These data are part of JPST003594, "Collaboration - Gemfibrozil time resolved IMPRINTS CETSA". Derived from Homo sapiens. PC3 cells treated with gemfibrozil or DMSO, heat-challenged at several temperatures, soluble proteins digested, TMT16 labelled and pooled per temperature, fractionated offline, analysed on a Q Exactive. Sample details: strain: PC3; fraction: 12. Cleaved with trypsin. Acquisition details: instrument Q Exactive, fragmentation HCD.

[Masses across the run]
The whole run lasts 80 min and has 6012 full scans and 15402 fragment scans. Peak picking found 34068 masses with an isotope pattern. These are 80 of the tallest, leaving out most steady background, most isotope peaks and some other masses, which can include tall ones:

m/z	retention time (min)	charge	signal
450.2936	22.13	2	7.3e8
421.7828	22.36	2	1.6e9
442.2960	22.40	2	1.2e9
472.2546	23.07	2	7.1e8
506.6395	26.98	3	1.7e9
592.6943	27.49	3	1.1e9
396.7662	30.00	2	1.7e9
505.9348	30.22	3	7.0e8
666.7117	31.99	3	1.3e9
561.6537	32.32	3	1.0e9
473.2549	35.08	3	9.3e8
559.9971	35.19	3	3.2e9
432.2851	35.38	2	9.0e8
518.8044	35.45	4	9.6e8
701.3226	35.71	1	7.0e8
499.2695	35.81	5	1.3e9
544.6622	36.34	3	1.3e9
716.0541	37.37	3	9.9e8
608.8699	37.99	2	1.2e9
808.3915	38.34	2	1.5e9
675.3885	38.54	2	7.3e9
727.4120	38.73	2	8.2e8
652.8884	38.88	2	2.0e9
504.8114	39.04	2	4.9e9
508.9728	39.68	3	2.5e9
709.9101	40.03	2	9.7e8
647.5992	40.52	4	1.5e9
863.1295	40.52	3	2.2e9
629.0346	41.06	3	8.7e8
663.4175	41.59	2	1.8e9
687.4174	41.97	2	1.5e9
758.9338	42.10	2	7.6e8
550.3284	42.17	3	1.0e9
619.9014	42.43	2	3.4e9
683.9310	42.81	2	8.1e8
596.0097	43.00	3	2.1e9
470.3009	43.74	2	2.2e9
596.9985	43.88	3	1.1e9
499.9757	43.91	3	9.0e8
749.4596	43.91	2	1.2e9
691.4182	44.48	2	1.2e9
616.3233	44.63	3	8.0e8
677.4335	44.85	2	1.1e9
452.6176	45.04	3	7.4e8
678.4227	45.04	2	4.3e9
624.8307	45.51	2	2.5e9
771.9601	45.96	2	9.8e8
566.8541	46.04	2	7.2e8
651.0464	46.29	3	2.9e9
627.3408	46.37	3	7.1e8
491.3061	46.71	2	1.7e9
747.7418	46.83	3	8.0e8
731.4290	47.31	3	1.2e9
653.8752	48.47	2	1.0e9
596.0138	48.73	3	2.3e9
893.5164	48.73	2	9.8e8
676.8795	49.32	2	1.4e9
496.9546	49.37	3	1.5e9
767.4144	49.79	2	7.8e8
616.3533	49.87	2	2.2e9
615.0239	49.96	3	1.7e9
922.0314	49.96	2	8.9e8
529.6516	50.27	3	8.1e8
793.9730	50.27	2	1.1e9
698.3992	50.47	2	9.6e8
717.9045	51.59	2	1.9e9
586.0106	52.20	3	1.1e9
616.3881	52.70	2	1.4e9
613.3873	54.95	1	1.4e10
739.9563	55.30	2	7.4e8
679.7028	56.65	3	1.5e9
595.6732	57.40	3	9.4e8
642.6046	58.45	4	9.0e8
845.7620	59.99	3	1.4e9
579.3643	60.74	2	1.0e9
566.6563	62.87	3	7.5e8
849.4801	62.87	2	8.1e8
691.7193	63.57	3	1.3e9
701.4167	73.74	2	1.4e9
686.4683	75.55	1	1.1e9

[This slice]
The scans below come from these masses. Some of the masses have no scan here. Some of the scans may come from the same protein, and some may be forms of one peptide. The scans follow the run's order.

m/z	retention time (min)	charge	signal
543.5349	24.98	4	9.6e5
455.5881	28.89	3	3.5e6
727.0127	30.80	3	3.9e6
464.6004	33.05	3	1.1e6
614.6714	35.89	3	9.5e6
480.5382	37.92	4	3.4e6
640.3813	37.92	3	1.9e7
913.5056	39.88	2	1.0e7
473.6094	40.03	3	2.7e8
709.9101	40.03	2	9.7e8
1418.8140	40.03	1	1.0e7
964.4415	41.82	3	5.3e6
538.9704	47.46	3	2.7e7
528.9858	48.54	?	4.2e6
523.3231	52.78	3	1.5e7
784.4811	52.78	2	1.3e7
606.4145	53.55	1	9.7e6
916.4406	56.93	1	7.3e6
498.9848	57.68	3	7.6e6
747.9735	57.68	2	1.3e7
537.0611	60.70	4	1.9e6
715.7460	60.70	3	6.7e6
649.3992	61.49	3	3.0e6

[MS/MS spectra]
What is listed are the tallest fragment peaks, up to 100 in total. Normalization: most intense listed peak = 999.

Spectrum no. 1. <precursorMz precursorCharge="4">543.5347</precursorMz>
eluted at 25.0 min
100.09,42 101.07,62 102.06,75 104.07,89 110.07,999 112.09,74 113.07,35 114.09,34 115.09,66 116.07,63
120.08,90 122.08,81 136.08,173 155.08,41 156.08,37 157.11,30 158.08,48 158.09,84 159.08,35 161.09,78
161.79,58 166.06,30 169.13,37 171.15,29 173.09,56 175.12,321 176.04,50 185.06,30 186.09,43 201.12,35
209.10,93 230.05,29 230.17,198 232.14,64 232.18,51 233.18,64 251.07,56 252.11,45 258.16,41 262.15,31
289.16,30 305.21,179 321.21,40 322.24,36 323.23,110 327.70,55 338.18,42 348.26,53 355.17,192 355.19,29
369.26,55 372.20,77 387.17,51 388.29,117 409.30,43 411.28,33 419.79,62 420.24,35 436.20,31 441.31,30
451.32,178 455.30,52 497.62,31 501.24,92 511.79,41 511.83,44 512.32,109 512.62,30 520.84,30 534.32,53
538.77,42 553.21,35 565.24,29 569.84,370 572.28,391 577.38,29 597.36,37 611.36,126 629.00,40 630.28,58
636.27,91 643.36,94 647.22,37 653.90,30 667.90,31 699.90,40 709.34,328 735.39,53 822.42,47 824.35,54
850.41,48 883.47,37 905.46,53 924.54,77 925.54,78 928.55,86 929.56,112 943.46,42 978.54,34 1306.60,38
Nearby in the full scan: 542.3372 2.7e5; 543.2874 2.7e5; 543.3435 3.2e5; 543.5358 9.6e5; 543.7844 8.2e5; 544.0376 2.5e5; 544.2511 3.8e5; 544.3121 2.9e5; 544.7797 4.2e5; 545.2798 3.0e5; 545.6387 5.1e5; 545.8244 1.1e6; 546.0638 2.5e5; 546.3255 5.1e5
Candidate peptides:
  (tmtpro)-K(tmtpro)TANDM(ox)IHAENM(ox)R: 0.99
Marked peaks:
  175.12 y1
  436.20 y3
  565.24 y4
  636.27 y5
  387.17 y6^2+
  369.26 b1^2+
  419.79 b2^2+
  455.30 b3^2+
  512.32 b4^2+
  569.84 b5^2+
  643.36 b6^2+
  699.90 b7^2+
  512.62 b8^3+
  157.11 y1-18
  158.09 y1-17
  258.16 y2-64
  372.20 y3-64
  501.24 y4-64
  572.28 y5-64
  709.34 y6-64
  355.17 y6-64^2+
  822.42 y7-64
  102.06 imm E
  110.07 imm H
  112.09 imm R-17
  305.21 whole tag

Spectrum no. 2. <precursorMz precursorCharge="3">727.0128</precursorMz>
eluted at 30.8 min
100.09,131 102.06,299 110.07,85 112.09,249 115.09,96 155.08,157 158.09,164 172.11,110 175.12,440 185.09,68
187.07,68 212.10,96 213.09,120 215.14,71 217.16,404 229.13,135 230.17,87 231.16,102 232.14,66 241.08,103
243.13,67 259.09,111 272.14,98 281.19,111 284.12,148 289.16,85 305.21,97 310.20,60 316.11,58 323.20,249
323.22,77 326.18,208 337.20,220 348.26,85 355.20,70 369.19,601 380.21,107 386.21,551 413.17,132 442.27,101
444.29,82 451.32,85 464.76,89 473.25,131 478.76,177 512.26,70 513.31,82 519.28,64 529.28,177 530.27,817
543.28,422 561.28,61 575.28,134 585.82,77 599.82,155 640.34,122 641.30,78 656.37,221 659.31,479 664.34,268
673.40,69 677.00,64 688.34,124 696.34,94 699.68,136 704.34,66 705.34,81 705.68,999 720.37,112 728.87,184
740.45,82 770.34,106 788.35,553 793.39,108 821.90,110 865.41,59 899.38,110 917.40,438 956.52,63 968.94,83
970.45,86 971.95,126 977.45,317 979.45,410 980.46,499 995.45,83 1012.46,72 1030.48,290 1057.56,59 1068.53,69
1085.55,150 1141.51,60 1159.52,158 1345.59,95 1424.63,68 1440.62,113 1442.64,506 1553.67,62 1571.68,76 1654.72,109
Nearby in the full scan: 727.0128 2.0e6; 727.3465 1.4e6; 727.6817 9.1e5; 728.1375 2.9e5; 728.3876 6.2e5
Candidate peptides:
  (tmtpro)-RM(ox)EPGEELEEEGSPGGR: 0.99
Marked peaks:
  175.12 y1
  232.14 y2
  289.16 y3
  386.21 y4
  473.25 y5
  530.27 y6
  659.31 y7
  788.35 y8
  917.40 y9
  1030.48 y10
  1159.52 y11
  1345.59 y13
  1442.64 y14
  1571.68 y15
  231.16 b1^2+
  575.28 b7^2+
  696.34 b9^2+
  158.09 y1-17
  272.14 y3-17
  369.19 y4-17
  512.26 y6-18
  641.30 y7-18
  770.34 y8-18
  899.38 y9-18
  1012.46 y10-18
  1141.51 y11-18
  1424.63 y14-18
  1553.67 y15-18
  1654.72 y16-64
  673.40 b3-64
  720.37 b3-17
  1085.55 b7-64
  705.68 p-64^3+
  212.10 int(PGG)
  284.12 int(EPG)
  316.11 int(GEE)
  413.17 int(EPGE)
  102.06 imm E
  112.09 imm R-17
  305.21 whole tag

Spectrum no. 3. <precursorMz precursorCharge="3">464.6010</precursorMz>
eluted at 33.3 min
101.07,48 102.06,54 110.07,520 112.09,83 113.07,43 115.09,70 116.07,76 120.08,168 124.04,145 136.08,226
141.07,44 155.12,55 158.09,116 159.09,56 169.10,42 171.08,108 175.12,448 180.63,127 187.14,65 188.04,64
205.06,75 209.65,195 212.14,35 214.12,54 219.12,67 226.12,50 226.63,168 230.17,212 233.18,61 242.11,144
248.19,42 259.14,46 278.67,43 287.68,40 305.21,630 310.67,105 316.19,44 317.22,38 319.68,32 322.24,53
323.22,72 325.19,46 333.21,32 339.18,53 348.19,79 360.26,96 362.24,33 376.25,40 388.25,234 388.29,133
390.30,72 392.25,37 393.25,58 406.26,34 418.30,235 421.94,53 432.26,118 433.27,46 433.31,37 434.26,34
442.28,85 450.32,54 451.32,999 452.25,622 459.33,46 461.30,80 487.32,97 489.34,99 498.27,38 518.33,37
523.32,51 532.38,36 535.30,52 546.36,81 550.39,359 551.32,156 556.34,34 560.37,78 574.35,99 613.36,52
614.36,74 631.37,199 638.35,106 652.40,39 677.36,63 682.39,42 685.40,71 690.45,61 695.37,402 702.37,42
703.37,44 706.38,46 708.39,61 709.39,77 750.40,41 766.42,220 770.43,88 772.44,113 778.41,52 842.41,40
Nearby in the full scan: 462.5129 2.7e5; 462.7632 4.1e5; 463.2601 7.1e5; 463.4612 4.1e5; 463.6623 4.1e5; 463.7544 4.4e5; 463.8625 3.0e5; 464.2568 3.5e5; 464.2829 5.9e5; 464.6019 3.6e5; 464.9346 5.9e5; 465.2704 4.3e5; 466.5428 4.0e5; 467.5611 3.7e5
Candidate peptides:
  (tmtpro)-M(ox)VSGM(ox)VK(tmtpro): 0.99
Marked peaks:
  451.32 y1
  550.39 y2
  452.25 b1
  551.32 b2
  638.35 b3
  695.37 b4
  842.41 b5
  433.31 y1-18
  532.38 y2-18
  690.45 y4-64
  487.32 b2-64
  574.35 b3-64
  631.37 b4-64
  677.36 b4-18
  778.41 b5-64
  523.32 a2
  305.21 whole tag

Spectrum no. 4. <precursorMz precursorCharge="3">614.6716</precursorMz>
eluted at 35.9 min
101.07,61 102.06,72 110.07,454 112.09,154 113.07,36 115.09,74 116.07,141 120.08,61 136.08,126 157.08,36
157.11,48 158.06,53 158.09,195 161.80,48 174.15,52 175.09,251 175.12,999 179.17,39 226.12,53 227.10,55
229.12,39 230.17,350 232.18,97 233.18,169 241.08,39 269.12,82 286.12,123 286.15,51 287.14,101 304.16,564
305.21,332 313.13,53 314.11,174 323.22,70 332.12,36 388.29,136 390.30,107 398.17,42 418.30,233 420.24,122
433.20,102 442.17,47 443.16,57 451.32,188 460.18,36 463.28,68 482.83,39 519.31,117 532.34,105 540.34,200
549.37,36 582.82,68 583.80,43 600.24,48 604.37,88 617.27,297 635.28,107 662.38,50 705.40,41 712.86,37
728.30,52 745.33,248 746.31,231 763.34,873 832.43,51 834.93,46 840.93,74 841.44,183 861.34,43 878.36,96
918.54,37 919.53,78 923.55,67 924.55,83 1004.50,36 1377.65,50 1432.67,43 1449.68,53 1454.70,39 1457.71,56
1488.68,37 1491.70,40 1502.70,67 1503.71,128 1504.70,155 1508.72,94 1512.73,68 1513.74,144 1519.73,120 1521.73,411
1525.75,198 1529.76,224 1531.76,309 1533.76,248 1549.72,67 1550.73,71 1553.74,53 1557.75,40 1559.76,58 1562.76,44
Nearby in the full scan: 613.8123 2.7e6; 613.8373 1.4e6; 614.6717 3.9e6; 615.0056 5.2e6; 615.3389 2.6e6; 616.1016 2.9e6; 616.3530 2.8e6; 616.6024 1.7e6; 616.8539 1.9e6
Candidate peptides:
  (tmtpro)-LNK(tmtpro)DQW(ox)EER: 0.90
Marked peaks:
  175.12 y1
  304.16 y2
  433.20 y3
  635.28 y4
  763.34 y5
  878.36 y6
  712.86 y8^2+
  418.30 b1
  532.34 b2
  482.83 b3^2+
  540.34 b4^2+
  604.37 b5^2+
  705.40 b6^2+
  157.11 y1-18
  158.09 y1-17
  286.15 y2-18
  287.14 y2-17
  617.27 y4-18
  745.33 y5-18
  746.31 y5-17
  861.34 y6-17
  390.30 a1
  442.17 int(QW(ox)E-18)
  460.18 int(QW(ox)E)
  662.38 int(NK(tmtpro)D)
  101.07 imm Q
  102.06 imm E
  112.09 imm R-17
  305.21 whole tag

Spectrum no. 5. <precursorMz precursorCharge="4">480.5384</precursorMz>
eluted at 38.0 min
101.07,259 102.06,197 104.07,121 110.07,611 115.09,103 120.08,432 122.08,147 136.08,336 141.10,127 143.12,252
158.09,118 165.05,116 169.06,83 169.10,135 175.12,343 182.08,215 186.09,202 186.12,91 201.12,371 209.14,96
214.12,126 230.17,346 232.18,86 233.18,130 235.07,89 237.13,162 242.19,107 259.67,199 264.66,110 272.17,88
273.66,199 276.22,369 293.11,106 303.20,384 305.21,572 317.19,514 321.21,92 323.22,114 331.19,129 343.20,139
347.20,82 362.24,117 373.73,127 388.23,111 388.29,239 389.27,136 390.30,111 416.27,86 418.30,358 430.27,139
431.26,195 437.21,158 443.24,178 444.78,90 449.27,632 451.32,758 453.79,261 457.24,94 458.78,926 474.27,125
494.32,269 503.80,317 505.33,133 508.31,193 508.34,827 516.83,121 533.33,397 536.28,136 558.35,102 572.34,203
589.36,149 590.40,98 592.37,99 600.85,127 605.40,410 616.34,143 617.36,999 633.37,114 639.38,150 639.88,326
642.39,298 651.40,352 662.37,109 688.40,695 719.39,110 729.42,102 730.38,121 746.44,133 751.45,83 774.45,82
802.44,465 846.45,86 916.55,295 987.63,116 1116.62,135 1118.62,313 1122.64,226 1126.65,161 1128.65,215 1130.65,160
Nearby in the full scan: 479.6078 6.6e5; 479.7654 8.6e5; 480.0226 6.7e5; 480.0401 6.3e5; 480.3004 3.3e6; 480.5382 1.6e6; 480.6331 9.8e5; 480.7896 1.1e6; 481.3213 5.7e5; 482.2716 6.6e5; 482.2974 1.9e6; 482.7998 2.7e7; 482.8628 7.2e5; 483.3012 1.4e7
Candidate peptides:
  (tmtpro)-RGDIIGVQGNPGK(tmtpro): 0.99
Marked peaks:
  451.32 y1
  508.34 y2
  605.40 y3
  303.20 y3^2+
  317.19 b3^2+
  373.73 b4^2+
  430.27 b5^2+
  916.55 b6
  458.78 b6^2+
  508.31 b7^2+
  572.34 b8^2+
  600.85 b9^2+
  616.34 b3-17
  729.42 b4-17
  1126.65 b8-17
  101.07 imm Q
  305.21 whole tag

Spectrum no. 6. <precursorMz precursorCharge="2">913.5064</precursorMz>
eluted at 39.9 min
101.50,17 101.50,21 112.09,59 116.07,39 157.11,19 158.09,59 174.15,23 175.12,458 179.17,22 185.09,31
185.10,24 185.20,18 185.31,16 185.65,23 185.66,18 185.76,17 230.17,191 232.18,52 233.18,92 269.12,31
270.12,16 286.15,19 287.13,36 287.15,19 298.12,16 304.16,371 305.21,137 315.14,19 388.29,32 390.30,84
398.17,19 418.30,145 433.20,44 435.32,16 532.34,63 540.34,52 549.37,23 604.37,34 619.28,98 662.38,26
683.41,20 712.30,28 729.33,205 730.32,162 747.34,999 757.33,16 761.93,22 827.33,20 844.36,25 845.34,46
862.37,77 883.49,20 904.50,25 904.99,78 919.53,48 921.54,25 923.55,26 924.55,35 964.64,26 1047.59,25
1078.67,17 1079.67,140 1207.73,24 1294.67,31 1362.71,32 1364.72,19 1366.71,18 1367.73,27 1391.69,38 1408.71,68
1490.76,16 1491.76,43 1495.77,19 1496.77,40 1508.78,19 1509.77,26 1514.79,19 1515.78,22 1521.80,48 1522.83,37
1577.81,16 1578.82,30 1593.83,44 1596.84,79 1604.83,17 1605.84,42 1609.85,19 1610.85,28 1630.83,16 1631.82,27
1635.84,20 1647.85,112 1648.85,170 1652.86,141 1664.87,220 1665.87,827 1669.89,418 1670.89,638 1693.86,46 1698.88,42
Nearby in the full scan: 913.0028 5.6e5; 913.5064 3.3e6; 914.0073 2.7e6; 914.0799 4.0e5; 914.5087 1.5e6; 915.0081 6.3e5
Against scan 4, the neutral mass is about 15.99 Da lighter. Recurring here: scan 4's b1, b2, b4^2+, b5^2+, y1, y2 and y3. Shifted by that mass: scan 4's y4 to 619.28, y5 to 747.34, y6 to 862.37.
Candidate peptides:
  (tmtpro)-LNK(tmtpro)DQWEER: 0.99
Marked peaks:
  175.12 y1
  304.16 y2
  433.20 y3
  619.28 y4
  747.34 y5
  862.37 y6
  1294.67 y7
  1408.71 y8
  418.30 b1
  532.34 b2
  964.64 b3
  1079.67 b4
  540.34 b4^2+
  1207.73 b5
  604.37 b5^2+
  761.93 b7^2+
  157.11 y1-18
  158.09 y1-17
  286.15 y2-18
  287.13 y2-17
  729.33 y5-18
  730.32 y5-17
  844.36 y6-18
  845.34 y6-17
  1391.69 y8-17
  390.30 a1
  904.50 p-18^2+
  904.99 p-17^2+
  287.15 int(QW-28)
  315.14 int(QW)
  662.38 int(NK(tmtpro)D)
  112.09 imm R-17
  305.21 whole tag

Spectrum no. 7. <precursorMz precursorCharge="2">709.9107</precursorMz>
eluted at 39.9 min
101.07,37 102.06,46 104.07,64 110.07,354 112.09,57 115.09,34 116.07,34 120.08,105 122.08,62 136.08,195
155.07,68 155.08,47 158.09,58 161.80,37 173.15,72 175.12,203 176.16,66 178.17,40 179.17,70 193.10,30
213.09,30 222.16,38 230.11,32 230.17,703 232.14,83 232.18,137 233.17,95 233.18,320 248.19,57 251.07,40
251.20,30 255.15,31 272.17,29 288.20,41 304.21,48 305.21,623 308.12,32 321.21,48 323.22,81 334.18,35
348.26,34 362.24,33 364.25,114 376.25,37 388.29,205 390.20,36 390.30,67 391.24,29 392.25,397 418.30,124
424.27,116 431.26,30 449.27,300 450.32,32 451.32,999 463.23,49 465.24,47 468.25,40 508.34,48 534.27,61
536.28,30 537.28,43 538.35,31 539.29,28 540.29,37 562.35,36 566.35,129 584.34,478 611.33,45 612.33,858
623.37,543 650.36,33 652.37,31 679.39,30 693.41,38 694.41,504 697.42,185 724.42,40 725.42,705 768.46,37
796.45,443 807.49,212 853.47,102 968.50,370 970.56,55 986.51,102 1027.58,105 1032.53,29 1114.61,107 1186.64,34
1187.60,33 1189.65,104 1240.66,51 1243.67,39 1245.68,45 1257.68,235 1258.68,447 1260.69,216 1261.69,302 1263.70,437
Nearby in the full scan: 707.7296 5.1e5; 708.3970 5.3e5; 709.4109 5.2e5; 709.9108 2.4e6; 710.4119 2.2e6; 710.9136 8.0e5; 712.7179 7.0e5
Candidate peptides:
  (tmtpro)-SGYLAGDK(tmtpro): 0.99
Marked peaks:
  451.32 y1
  566.35 y2
  623.37 y3
  694.41 y4
  807.49 y5
  970.56 y6
  1027.58 y7
  392.25 b1
  449.27 b2
  612.33 b3
  725.42 b4
  796.45 b5
  853.47 b6
  968.50 b7
  431.26 b2-18
  364.25 a1
  584.34 a3
  697.42 a4
  768.46 a5
  334.18 int(GYL)
  136.08 imm Y
  305.21 whole tag

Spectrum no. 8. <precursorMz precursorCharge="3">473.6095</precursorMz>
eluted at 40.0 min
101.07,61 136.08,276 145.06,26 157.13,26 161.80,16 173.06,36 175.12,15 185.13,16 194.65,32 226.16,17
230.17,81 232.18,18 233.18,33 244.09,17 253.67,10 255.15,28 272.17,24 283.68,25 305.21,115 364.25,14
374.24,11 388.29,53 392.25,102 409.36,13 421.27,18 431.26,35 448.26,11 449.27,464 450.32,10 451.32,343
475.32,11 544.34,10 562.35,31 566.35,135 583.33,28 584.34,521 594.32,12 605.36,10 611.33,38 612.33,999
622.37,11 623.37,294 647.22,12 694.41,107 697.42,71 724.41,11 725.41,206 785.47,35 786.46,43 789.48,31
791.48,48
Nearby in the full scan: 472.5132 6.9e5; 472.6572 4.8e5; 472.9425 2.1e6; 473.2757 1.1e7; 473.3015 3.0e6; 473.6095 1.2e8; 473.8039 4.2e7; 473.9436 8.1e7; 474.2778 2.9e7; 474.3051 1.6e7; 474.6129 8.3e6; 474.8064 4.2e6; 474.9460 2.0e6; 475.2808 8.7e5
Same neutral mass as scan 7, at another charge and at about the same time. Shared peaks include that scan's b1, b2, b3, b4, y1, y2, y3 and y4.
Candidate peptides:
  (tmtpro)-SGYLAGDK(tmtpro): 0.99
Marked peaks:
  451.32 y1
  226.16 y1^2+
  566.35 y2
  283.68 y2^2+
  623.37 y3
  694.41 y4
  392.25 b1
  449.27 b2
  612.33 b3
  725.41 b4
  605.36 y3-18
  789.48 y5-18
  431.26 b2-18
  594.32 b3-18
  364.25 a1
  421.27 a2
  584.34 a3
  697.42 a4
  145.06 int(GD-28)
  157.13 int(LA-28)
  173.06 int(GD)
  185.13 int(LA)
  244.09 int(AGD)
  136.08 imm Y
  305.21 whole tag

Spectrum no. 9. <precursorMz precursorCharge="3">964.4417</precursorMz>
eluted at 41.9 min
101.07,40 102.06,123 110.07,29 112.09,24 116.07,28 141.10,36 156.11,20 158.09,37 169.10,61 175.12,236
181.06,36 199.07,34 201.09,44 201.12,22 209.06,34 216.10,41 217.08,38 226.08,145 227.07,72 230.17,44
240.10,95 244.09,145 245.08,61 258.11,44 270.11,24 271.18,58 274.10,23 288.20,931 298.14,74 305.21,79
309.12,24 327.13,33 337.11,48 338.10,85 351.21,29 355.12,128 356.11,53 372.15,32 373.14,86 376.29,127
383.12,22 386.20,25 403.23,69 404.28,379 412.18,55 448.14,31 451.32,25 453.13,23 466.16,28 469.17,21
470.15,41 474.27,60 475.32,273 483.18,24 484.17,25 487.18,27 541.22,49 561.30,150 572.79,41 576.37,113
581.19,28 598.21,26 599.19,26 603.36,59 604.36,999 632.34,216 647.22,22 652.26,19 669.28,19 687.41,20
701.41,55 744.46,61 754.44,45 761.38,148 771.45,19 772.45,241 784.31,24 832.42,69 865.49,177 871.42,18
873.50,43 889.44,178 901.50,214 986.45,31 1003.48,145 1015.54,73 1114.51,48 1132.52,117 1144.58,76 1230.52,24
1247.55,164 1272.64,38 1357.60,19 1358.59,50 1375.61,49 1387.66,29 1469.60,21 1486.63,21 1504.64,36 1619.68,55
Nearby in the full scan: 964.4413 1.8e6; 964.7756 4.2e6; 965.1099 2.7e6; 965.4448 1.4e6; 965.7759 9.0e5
Candidate peptides:
  (tmtpro)-VAEPAENEQDEQDENGAEASADLR: 0.99
Marked peaks:
  175.12 y1
  288.20 y2
  403.23 y3
  474.27 y4
  561.30 y5
  632.34 y6
  761.38 y7
  832.42 y8
  889.44 y9
  1003.48 y10
  1132.52 y11
  1247.55 y12
  1375.61 y13
  1504.64 y14
  1619.68 y15
  404.28 b1
  475.32 b2
  604.36 b3
  701.41 b4
  772.45 b5
  901.50 b6
  1015.54 b7
  1144.58 b8
  1272.64 b9
  1387.66 b10
  158.09 y1-17
  271.18 y2-17
  386.20 y3-17
  871.42 y9-18
  986.45 y10-17
  1114.51 y11-18
  1230.52 y12-17
  1357.60 y13-18
  1358.59 y13-17
  1486.63 y14-18
  754.44 b5-18
  376.29 a1
  576.37 a3
  744.46 a5
  873.50 a6
  141.10 int(PA-28)
  169.10 int(PA)
  201.09 int(AE)
  216.10 int(EN-28)
  217.08 int(DE-28)
  226.08 int(EN-18)
  227.07 int(DE-18)
  240.10 int(EQ-18)
  244.09 int(EN)
  245.08 int(DE)
  258.11 int(EQ)
  274.10 int(SAD)
  298.14 int(AEP)
  355.12 int(ENE-18)
  372.15 int(NEQ)
  373.14 int(ENE)
  412.18 int(PAEN)
  487.18 int(NEQD)
  541.22 int(PAENE)
  669.28 int(PAENEQ)
  101.07 imm Q
  102.06 imm E
  112.09 imm R-17
  305.21 whole tag

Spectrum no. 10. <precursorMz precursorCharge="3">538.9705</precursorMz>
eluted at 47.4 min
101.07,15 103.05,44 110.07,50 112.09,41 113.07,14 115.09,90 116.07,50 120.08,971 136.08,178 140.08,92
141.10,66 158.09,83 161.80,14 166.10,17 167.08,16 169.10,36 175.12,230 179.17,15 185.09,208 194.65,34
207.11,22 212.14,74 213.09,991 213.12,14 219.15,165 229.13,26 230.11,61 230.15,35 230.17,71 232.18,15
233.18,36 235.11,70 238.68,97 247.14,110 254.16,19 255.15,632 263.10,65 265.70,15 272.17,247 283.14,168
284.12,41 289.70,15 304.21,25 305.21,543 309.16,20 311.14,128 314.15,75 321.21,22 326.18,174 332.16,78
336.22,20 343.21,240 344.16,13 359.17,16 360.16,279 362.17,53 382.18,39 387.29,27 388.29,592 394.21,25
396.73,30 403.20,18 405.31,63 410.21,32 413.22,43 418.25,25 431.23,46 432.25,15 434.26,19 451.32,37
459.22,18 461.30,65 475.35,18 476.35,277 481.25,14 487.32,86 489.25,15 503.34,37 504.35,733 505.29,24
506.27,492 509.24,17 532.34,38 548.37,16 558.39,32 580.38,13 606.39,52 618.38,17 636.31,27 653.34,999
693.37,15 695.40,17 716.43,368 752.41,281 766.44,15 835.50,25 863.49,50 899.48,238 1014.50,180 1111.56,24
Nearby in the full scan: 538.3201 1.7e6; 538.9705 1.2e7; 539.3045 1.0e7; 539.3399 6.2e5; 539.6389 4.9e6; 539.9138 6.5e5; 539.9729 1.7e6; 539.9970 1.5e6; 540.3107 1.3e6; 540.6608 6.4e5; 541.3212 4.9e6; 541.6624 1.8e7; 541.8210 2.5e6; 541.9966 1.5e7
Candidate peptides:
  K(tmtpro)APDFVFYAPR: 0.80
  (tmtpro)-KAPDFVFYAPR: 0.15
Too few site-determining ions to place the modification firmly.
Marked peaks (best match):
  175.12 y1
  272.17 y2
  343.21 y3
  506.27 y4
  653.34 y5
  752.41 y6
  899.48 y7
  1014.50 y8
  1111.56 y9
  504.35 b2
  716.43 b4
  863.49 b5
  432.25 b5^2+
  158.09 y1-17
  254.16 y2-18
  255.15 y2-17
  326.18 y3-17
  489.25 y4-17
  636.31 y5-17
  487.32 b2-17
  405.31 a1
  476.35 a2
  835.50 a5
  141.10 int(AP-28)
  169.10 int(AP)
  185.09 int(PD-28)
  207.11 int(YA-28)
  213.09 int(PD)
  219.15 int(FV-28)
  235.11 int(YA)
  247.14 int(FV)
  263.10 int(DF)
  283.14 int(FY-28)
  284.12 int(APD)
  311.14 int(FY)
  332.16 int(YAP)
  360.16 int(PDF)
  362.17 int(DFV)
  382.18 int(FYA)
  394.21 int(FVF)
  410.21 int(VFY)
  459.22 int(PDFV)
  481.25 int(VFYA)
  509.24 int(DFVF)
  112.09 imm R-17
  120.08 imm F
  136.08 imm Y
  305.21 whole tag

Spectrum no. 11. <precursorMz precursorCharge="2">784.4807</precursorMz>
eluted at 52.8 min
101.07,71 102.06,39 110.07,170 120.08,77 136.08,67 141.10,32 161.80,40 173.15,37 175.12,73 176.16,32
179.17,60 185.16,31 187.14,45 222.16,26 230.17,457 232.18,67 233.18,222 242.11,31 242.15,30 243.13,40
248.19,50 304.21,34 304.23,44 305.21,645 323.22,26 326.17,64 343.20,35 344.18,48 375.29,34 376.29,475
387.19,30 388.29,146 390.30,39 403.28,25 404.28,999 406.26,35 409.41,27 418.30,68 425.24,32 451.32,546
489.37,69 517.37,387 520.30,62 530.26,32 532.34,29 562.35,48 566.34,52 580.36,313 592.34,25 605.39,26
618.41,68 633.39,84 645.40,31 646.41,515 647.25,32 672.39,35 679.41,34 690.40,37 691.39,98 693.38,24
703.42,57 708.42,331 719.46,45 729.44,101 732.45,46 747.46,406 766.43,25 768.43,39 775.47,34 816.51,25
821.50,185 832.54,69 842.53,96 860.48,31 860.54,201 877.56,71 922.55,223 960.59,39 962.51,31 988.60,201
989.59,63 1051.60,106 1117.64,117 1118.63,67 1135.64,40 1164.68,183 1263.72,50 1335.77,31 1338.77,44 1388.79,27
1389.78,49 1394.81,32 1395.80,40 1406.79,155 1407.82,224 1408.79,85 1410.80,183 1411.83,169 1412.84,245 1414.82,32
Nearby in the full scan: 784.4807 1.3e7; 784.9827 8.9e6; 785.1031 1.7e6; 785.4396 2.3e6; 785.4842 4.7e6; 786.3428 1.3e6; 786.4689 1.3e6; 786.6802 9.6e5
Candidate peptides:
  (tmtpro)-VLETLQEK(tmtpro): 0.99
Marked peaks:
  451.32 y1
  580.36 y2
  708.42 y3
  821.50 y4
  922.55 y5
  1051.60 y6
  1164.68 y7
  404.28 b1
  517.37 b2
  646.41 b3
  747.46 b4
  860.54 b5
  988.60 b6
  1117.64 b7
  562.35 y2-18
  690.40 y3-18
  691.39 y3-17
  729.44 b4-18
  842.53 b5-18
  376.29 a1
  489.37 a2
  618.41 a3
  775.47 p-18^2+
  242.15 int(LQ)
  243.13 int(LE)
  326.17 int(LET-18)
  343.20 int(TLQ)
  344.18 int(LET)
  101.07 imm Q
  102.06 imm E
  305.21 whole tag

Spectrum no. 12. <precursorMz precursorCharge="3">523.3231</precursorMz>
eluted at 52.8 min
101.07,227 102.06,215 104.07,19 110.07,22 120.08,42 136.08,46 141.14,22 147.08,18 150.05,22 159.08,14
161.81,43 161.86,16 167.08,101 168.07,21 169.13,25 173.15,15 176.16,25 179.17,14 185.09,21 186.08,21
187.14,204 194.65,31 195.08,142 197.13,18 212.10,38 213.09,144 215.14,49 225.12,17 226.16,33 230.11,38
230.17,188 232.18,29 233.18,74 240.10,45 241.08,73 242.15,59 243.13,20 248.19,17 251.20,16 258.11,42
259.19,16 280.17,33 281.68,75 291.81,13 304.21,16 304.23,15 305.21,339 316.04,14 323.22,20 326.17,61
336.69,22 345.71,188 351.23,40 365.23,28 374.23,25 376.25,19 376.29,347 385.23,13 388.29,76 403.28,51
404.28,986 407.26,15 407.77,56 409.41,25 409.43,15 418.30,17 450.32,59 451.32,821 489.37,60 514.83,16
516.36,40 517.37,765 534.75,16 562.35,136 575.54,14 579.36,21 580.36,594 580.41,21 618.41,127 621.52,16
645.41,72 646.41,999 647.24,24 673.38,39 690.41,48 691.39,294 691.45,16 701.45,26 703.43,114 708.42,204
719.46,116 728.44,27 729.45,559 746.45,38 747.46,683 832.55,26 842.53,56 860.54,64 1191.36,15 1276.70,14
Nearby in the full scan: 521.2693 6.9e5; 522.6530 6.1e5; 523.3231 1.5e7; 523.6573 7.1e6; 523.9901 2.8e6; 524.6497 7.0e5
Same neutral mass as scan 11, at another charge and at about the same time. Shared peaks include that scan's b1, b2, b3, b4, b5, y1, y2 and y3.
Candidate peptides:
  (tmtpro)-VLETLQEK(tmtpro): 0.99
Marked peaks:
  451.32 y1
  226.16 y1^2+
  580.36 y2
  708.42 y3
  404.28 b1
  517.37 b2
  646.41 b3
  747.46 b4
  860.54 b5
  562.35 y2-18
  281.68 y2-18^2+
  690.41 y3-18
  691.39 y3-17
  345.71 y3-18^2+
  729.45 b4-18
  842.53 b5-18
  376.29 a1
  489.37 a2
  618.41 a3
  719.46 a4
  832.55 a5
  187.14 int(TL-28)
  197.13 int(TL-18)
  215.14 int(TL)
  225.12 int(LE-18)
  230.11 int(QE-28)
  240.10 int(QE-18)
  242.15 int(LQ)
  243.13 int(LE)
  258.11 int(QE)
  101.07 imm Q
  102.06 imm E
  305.21 whole tag

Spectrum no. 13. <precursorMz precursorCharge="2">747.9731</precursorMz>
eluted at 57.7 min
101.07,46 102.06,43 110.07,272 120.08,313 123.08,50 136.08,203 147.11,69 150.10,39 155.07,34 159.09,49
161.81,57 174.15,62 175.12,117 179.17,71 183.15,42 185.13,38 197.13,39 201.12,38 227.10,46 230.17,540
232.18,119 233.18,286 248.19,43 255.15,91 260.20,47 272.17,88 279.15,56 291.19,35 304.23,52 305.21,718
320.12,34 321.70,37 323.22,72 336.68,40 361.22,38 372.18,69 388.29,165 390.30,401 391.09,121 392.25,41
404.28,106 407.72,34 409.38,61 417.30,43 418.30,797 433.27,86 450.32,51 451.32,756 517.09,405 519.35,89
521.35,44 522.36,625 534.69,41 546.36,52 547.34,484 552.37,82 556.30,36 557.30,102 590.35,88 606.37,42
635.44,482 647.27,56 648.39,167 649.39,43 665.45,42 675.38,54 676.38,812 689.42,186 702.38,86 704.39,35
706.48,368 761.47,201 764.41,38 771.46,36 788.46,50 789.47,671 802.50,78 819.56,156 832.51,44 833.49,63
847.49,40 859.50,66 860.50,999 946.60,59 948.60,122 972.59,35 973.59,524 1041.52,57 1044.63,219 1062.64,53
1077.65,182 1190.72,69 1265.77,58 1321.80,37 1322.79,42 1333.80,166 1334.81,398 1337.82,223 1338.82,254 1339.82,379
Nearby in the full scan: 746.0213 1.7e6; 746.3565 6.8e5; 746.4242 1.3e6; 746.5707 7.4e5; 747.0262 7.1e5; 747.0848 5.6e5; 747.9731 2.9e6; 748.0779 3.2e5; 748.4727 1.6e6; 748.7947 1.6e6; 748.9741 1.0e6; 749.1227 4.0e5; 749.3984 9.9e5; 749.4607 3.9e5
Candidate peptides:
  (tmtpro)-IEELALAK(tmtpro): 0.95
Marked peaks:
  451.32 y1
  522.36 y2
  635.44 y3
  706.48 y4
  819.56 y5
  948.60 y6
  1077.65 y7
  418.30 b1
  547.34 b2
  676.38 b3
  789.47 b4
  860.50 b5
  973.59 b6
  1044.63 b7
  771.46 b4-18
  390.30 a1
  519.35 a2
  648.39 a3
  761.47 a4
  832.51 a5
  185.13 int(LA)
  372.18 int(EEL)
  102.06 imm E
  305.21 whole tag

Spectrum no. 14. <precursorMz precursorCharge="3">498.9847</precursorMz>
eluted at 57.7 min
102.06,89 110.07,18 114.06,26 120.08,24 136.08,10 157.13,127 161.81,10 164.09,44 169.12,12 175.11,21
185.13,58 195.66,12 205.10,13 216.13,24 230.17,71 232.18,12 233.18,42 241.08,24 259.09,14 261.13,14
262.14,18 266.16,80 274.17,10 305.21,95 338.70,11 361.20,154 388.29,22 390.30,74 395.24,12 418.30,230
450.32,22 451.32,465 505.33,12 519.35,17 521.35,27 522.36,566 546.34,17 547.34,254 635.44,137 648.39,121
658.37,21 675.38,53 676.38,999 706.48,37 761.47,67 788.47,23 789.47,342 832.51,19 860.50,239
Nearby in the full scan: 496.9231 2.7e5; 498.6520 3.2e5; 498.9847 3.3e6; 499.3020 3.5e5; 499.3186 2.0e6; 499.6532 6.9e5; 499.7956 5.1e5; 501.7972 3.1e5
Same neutral mass as scan 13, at another charge and at about the same time. Shared peaks include scan 13's b2, b3, b4, b5, y1, y2, y3 and y4.
Candidate peptides:
  (tmtpro)-IEELALAK(tmtpro): 0.95
Marked peaks:
  451.32 y1
  522.36 y2
  635.44 y3
  706.48 y4
  418.30 b1
  547.34 b2
  676.38 b3
  789.47 b4
  860.50 b5
  505.33 y2-17
  658.37 b3-18
  390.30 a1
  519.35 a2
  648.39 a3
  761.47 a4
  832.51 a5
  157.13 int(LA-28)
  185.13 int(LA)
  241.08 int(EE-18)
  259.09 int(EE)
  102.06 imm E
  305.21 whole tag

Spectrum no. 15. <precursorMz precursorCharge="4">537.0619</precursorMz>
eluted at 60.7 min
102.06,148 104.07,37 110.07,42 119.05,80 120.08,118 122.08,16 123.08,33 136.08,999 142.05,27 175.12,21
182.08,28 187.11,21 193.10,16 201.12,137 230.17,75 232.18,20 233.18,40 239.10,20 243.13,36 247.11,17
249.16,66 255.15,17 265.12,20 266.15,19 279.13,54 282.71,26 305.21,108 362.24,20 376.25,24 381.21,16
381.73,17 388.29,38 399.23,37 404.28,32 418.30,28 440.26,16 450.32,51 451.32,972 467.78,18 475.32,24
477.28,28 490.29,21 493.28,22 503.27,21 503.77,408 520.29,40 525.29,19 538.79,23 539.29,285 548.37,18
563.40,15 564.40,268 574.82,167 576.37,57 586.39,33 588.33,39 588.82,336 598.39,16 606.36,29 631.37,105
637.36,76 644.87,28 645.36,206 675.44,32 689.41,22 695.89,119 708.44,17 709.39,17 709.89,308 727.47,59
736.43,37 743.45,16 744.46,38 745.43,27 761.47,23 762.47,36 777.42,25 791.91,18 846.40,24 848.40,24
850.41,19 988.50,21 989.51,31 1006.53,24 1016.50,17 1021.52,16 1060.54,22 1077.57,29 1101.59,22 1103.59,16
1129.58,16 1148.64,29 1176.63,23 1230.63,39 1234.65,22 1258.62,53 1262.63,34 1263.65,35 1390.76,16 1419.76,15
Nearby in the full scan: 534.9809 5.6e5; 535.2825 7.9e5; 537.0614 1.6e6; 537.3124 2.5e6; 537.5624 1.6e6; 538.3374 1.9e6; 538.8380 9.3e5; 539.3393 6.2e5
Candidate peptides:
  (tmtpro)-GMLREDAVLEYLK(tmtpro): 0.99
Marked peaks:
  451.32 y1
  564.40 y2
  282.71 y2^2+
  727.47 y3
  362.24 b1
  493.28 b2
  606.36 b3
  762.47 b4
  381.73 b4^2+
  1006.53 b6
  503.77 b6^2+
  1077.57 b7
  539.29 b7^2+
  1176.63 b8
  588.82 b8^2+
  645.36 b9^2+
  709.89 b10^2+
  745.43 b4-17
  989.51 b6-17
  1060.54 b7-17
  1148.64 a8
  243.13 int(LE)
  399.23 int(DAVL)
  102.06 imm E
  136.08 imm Y
  305.21 whole tag

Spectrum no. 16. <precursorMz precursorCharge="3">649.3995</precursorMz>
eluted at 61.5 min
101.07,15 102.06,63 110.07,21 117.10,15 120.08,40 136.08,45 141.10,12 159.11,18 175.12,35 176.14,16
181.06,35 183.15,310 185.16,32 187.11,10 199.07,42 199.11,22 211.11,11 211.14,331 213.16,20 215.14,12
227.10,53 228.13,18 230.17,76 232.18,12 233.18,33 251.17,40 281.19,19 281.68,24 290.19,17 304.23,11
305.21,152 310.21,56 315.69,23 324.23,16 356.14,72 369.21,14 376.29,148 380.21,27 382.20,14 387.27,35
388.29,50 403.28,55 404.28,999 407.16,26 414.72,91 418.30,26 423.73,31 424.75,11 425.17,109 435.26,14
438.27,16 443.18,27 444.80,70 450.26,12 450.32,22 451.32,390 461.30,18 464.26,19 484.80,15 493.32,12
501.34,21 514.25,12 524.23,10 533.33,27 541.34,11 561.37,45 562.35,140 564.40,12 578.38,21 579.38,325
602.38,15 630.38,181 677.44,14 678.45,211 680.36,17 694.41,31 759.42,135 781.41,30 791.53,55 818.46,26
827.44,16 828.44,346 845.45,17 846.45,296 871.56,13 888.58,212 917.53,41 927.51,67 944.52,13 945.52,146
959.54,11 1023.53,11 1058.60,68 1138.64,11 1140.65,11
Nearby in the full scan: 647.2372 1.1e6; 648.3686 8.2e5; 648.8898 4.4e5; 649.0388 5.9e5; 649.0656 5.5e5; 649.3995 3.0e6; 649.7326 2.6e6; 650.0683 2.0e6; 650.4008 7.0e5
Candidate peptides:
  (tmtpro)-VPEESVLPLVQK(tmtpro): 0.99
Marked peaks:
  451.32 y1
  579.38 y2
  290.19 y2^2+
  678.45 y3
  791.53 y4
  888.58 y5
  444.80 y5^2+
  404.28 b1
  501.34 b2
  630.38 b3
  759.42 b4
  846.45 b5
  945.52 b6
  1058.60 b7
  561.37 y2-18
  562.35 y2-17
  281.68 y2-17^2+
  871.56 y5-17
  828.44 b5-18
  927.51 b6-18
  376.29 a1
  602.38 a3
  818.46 a5
  917.53 a6
  159.11 int(SV-28)
  183.15 int(LP-28)
  185.16 int(VL-28)
  187.11 int(SV)
  199.11 int(PE-28)
  211.14 int(LP)
  213.16 int(VL)
  227.10 int(PE)
  228.13 int(VQ)
  310.21 int(VLP)
  324.23 int(LPL)
  356.14 int(PEE)
  438.27 int(PLVQ)
  443.18 int(PEES)
  101.07 imm Q
  102.06 imm E
  305.21 whole tag

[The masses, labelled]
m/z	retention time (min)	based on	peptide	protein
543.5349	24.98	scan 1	(tmtpro)-K(tmtpro)TANDM(ox)IHAENM(ox)R	MSN
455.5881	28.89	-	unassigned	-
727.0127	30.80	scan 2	(tmtpro)-RM(ox)EPGEELEEEGSPGGR	C11orf68
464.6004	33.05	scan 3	(tmtpro)-M(ox)VSGM(ox)VK(tmtpro)	KARS1
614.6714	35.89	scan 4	(tmtpro)-LNK(tmtpro)DQW(ox)EER	MSN
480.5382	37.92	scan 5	(tmtpro)-RGDIIGVQGNPGK(tmtpro)	KARS1
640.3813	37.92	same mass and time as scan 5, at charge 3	(tmtpro)-RGDIIGVQGNPGK(tmtpro)	KARS1
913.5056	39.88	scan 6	(tmtpro)-LNK(tmtpro)DQWEER	MSN
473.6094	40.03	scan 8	(tmtpro)-SGYLAGDK(tmtpro)	MSN
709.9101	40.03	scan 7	(tmtpro)-SGYLAGDK(tmtpro)	MSN
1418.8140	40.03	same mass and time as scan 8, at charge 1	(tmtpro)-SGYLAGDK(tmtpro)	MSN
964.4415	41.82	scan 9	(tmtpro)-VAEPAENEQDEQDENGAEASADLR	MSN
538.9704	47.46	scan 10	K(tmtpro)APDFVFYAPR (site uncertain)	MSN (or a close relative)
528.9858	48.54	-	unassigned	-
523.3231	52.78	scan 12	(tmtpro)-VLETLQEK(tmtpro)	GCLC
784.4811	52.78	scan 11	(tmtpro)-VLETLQEK(tmtpro)	GCLC
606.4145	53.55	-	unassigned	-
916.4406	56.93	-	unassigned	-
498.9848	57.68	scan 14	(tmtpro)-IEELALAK(tmtpro)	ACIN1 (or a close relative)
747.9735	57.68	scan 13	(tmtpro)-IEELALAK(tmtpro)	ACIN1 (or a close relative)
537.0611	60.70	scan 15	(tmtpro)-GMLREDAVLEYLK(tmtpro)	MSN
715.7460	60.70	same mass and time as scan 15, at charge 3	(tmtpro)-GMLREDAVLEYLK(tmtpro)	MSN
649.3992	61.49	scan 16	(tmtpro)-VPEESVLPLVQK(tmtpro)	ACIN1

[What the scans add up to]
- Scans 1, 4, 6, 7, 8, 9, 10 and 15: 6 peptides of Moesin (MSN, P26038). These scans cover residues 144-151, 163-171, 181-193, 263-273, 472-495 and 538-550 of its 577 residues. 1 of the peptides could also come from a close relative.
- Scans 3 and 5: 2 peptides of Lysine--tRNA ligase (KARS1, Q15046). These scans cover residues 178-190 and 357-363 of its 597 residues.
- Scans 13, 14 and 16: 2 peptides of Apoptotic chromatin condensation inducer in the nucleus (ACIN1, Q9UKV3). These scans cover residues 495-506 and 533-540 of its 1341 residues. 1 of the peptides could also come from a close relative.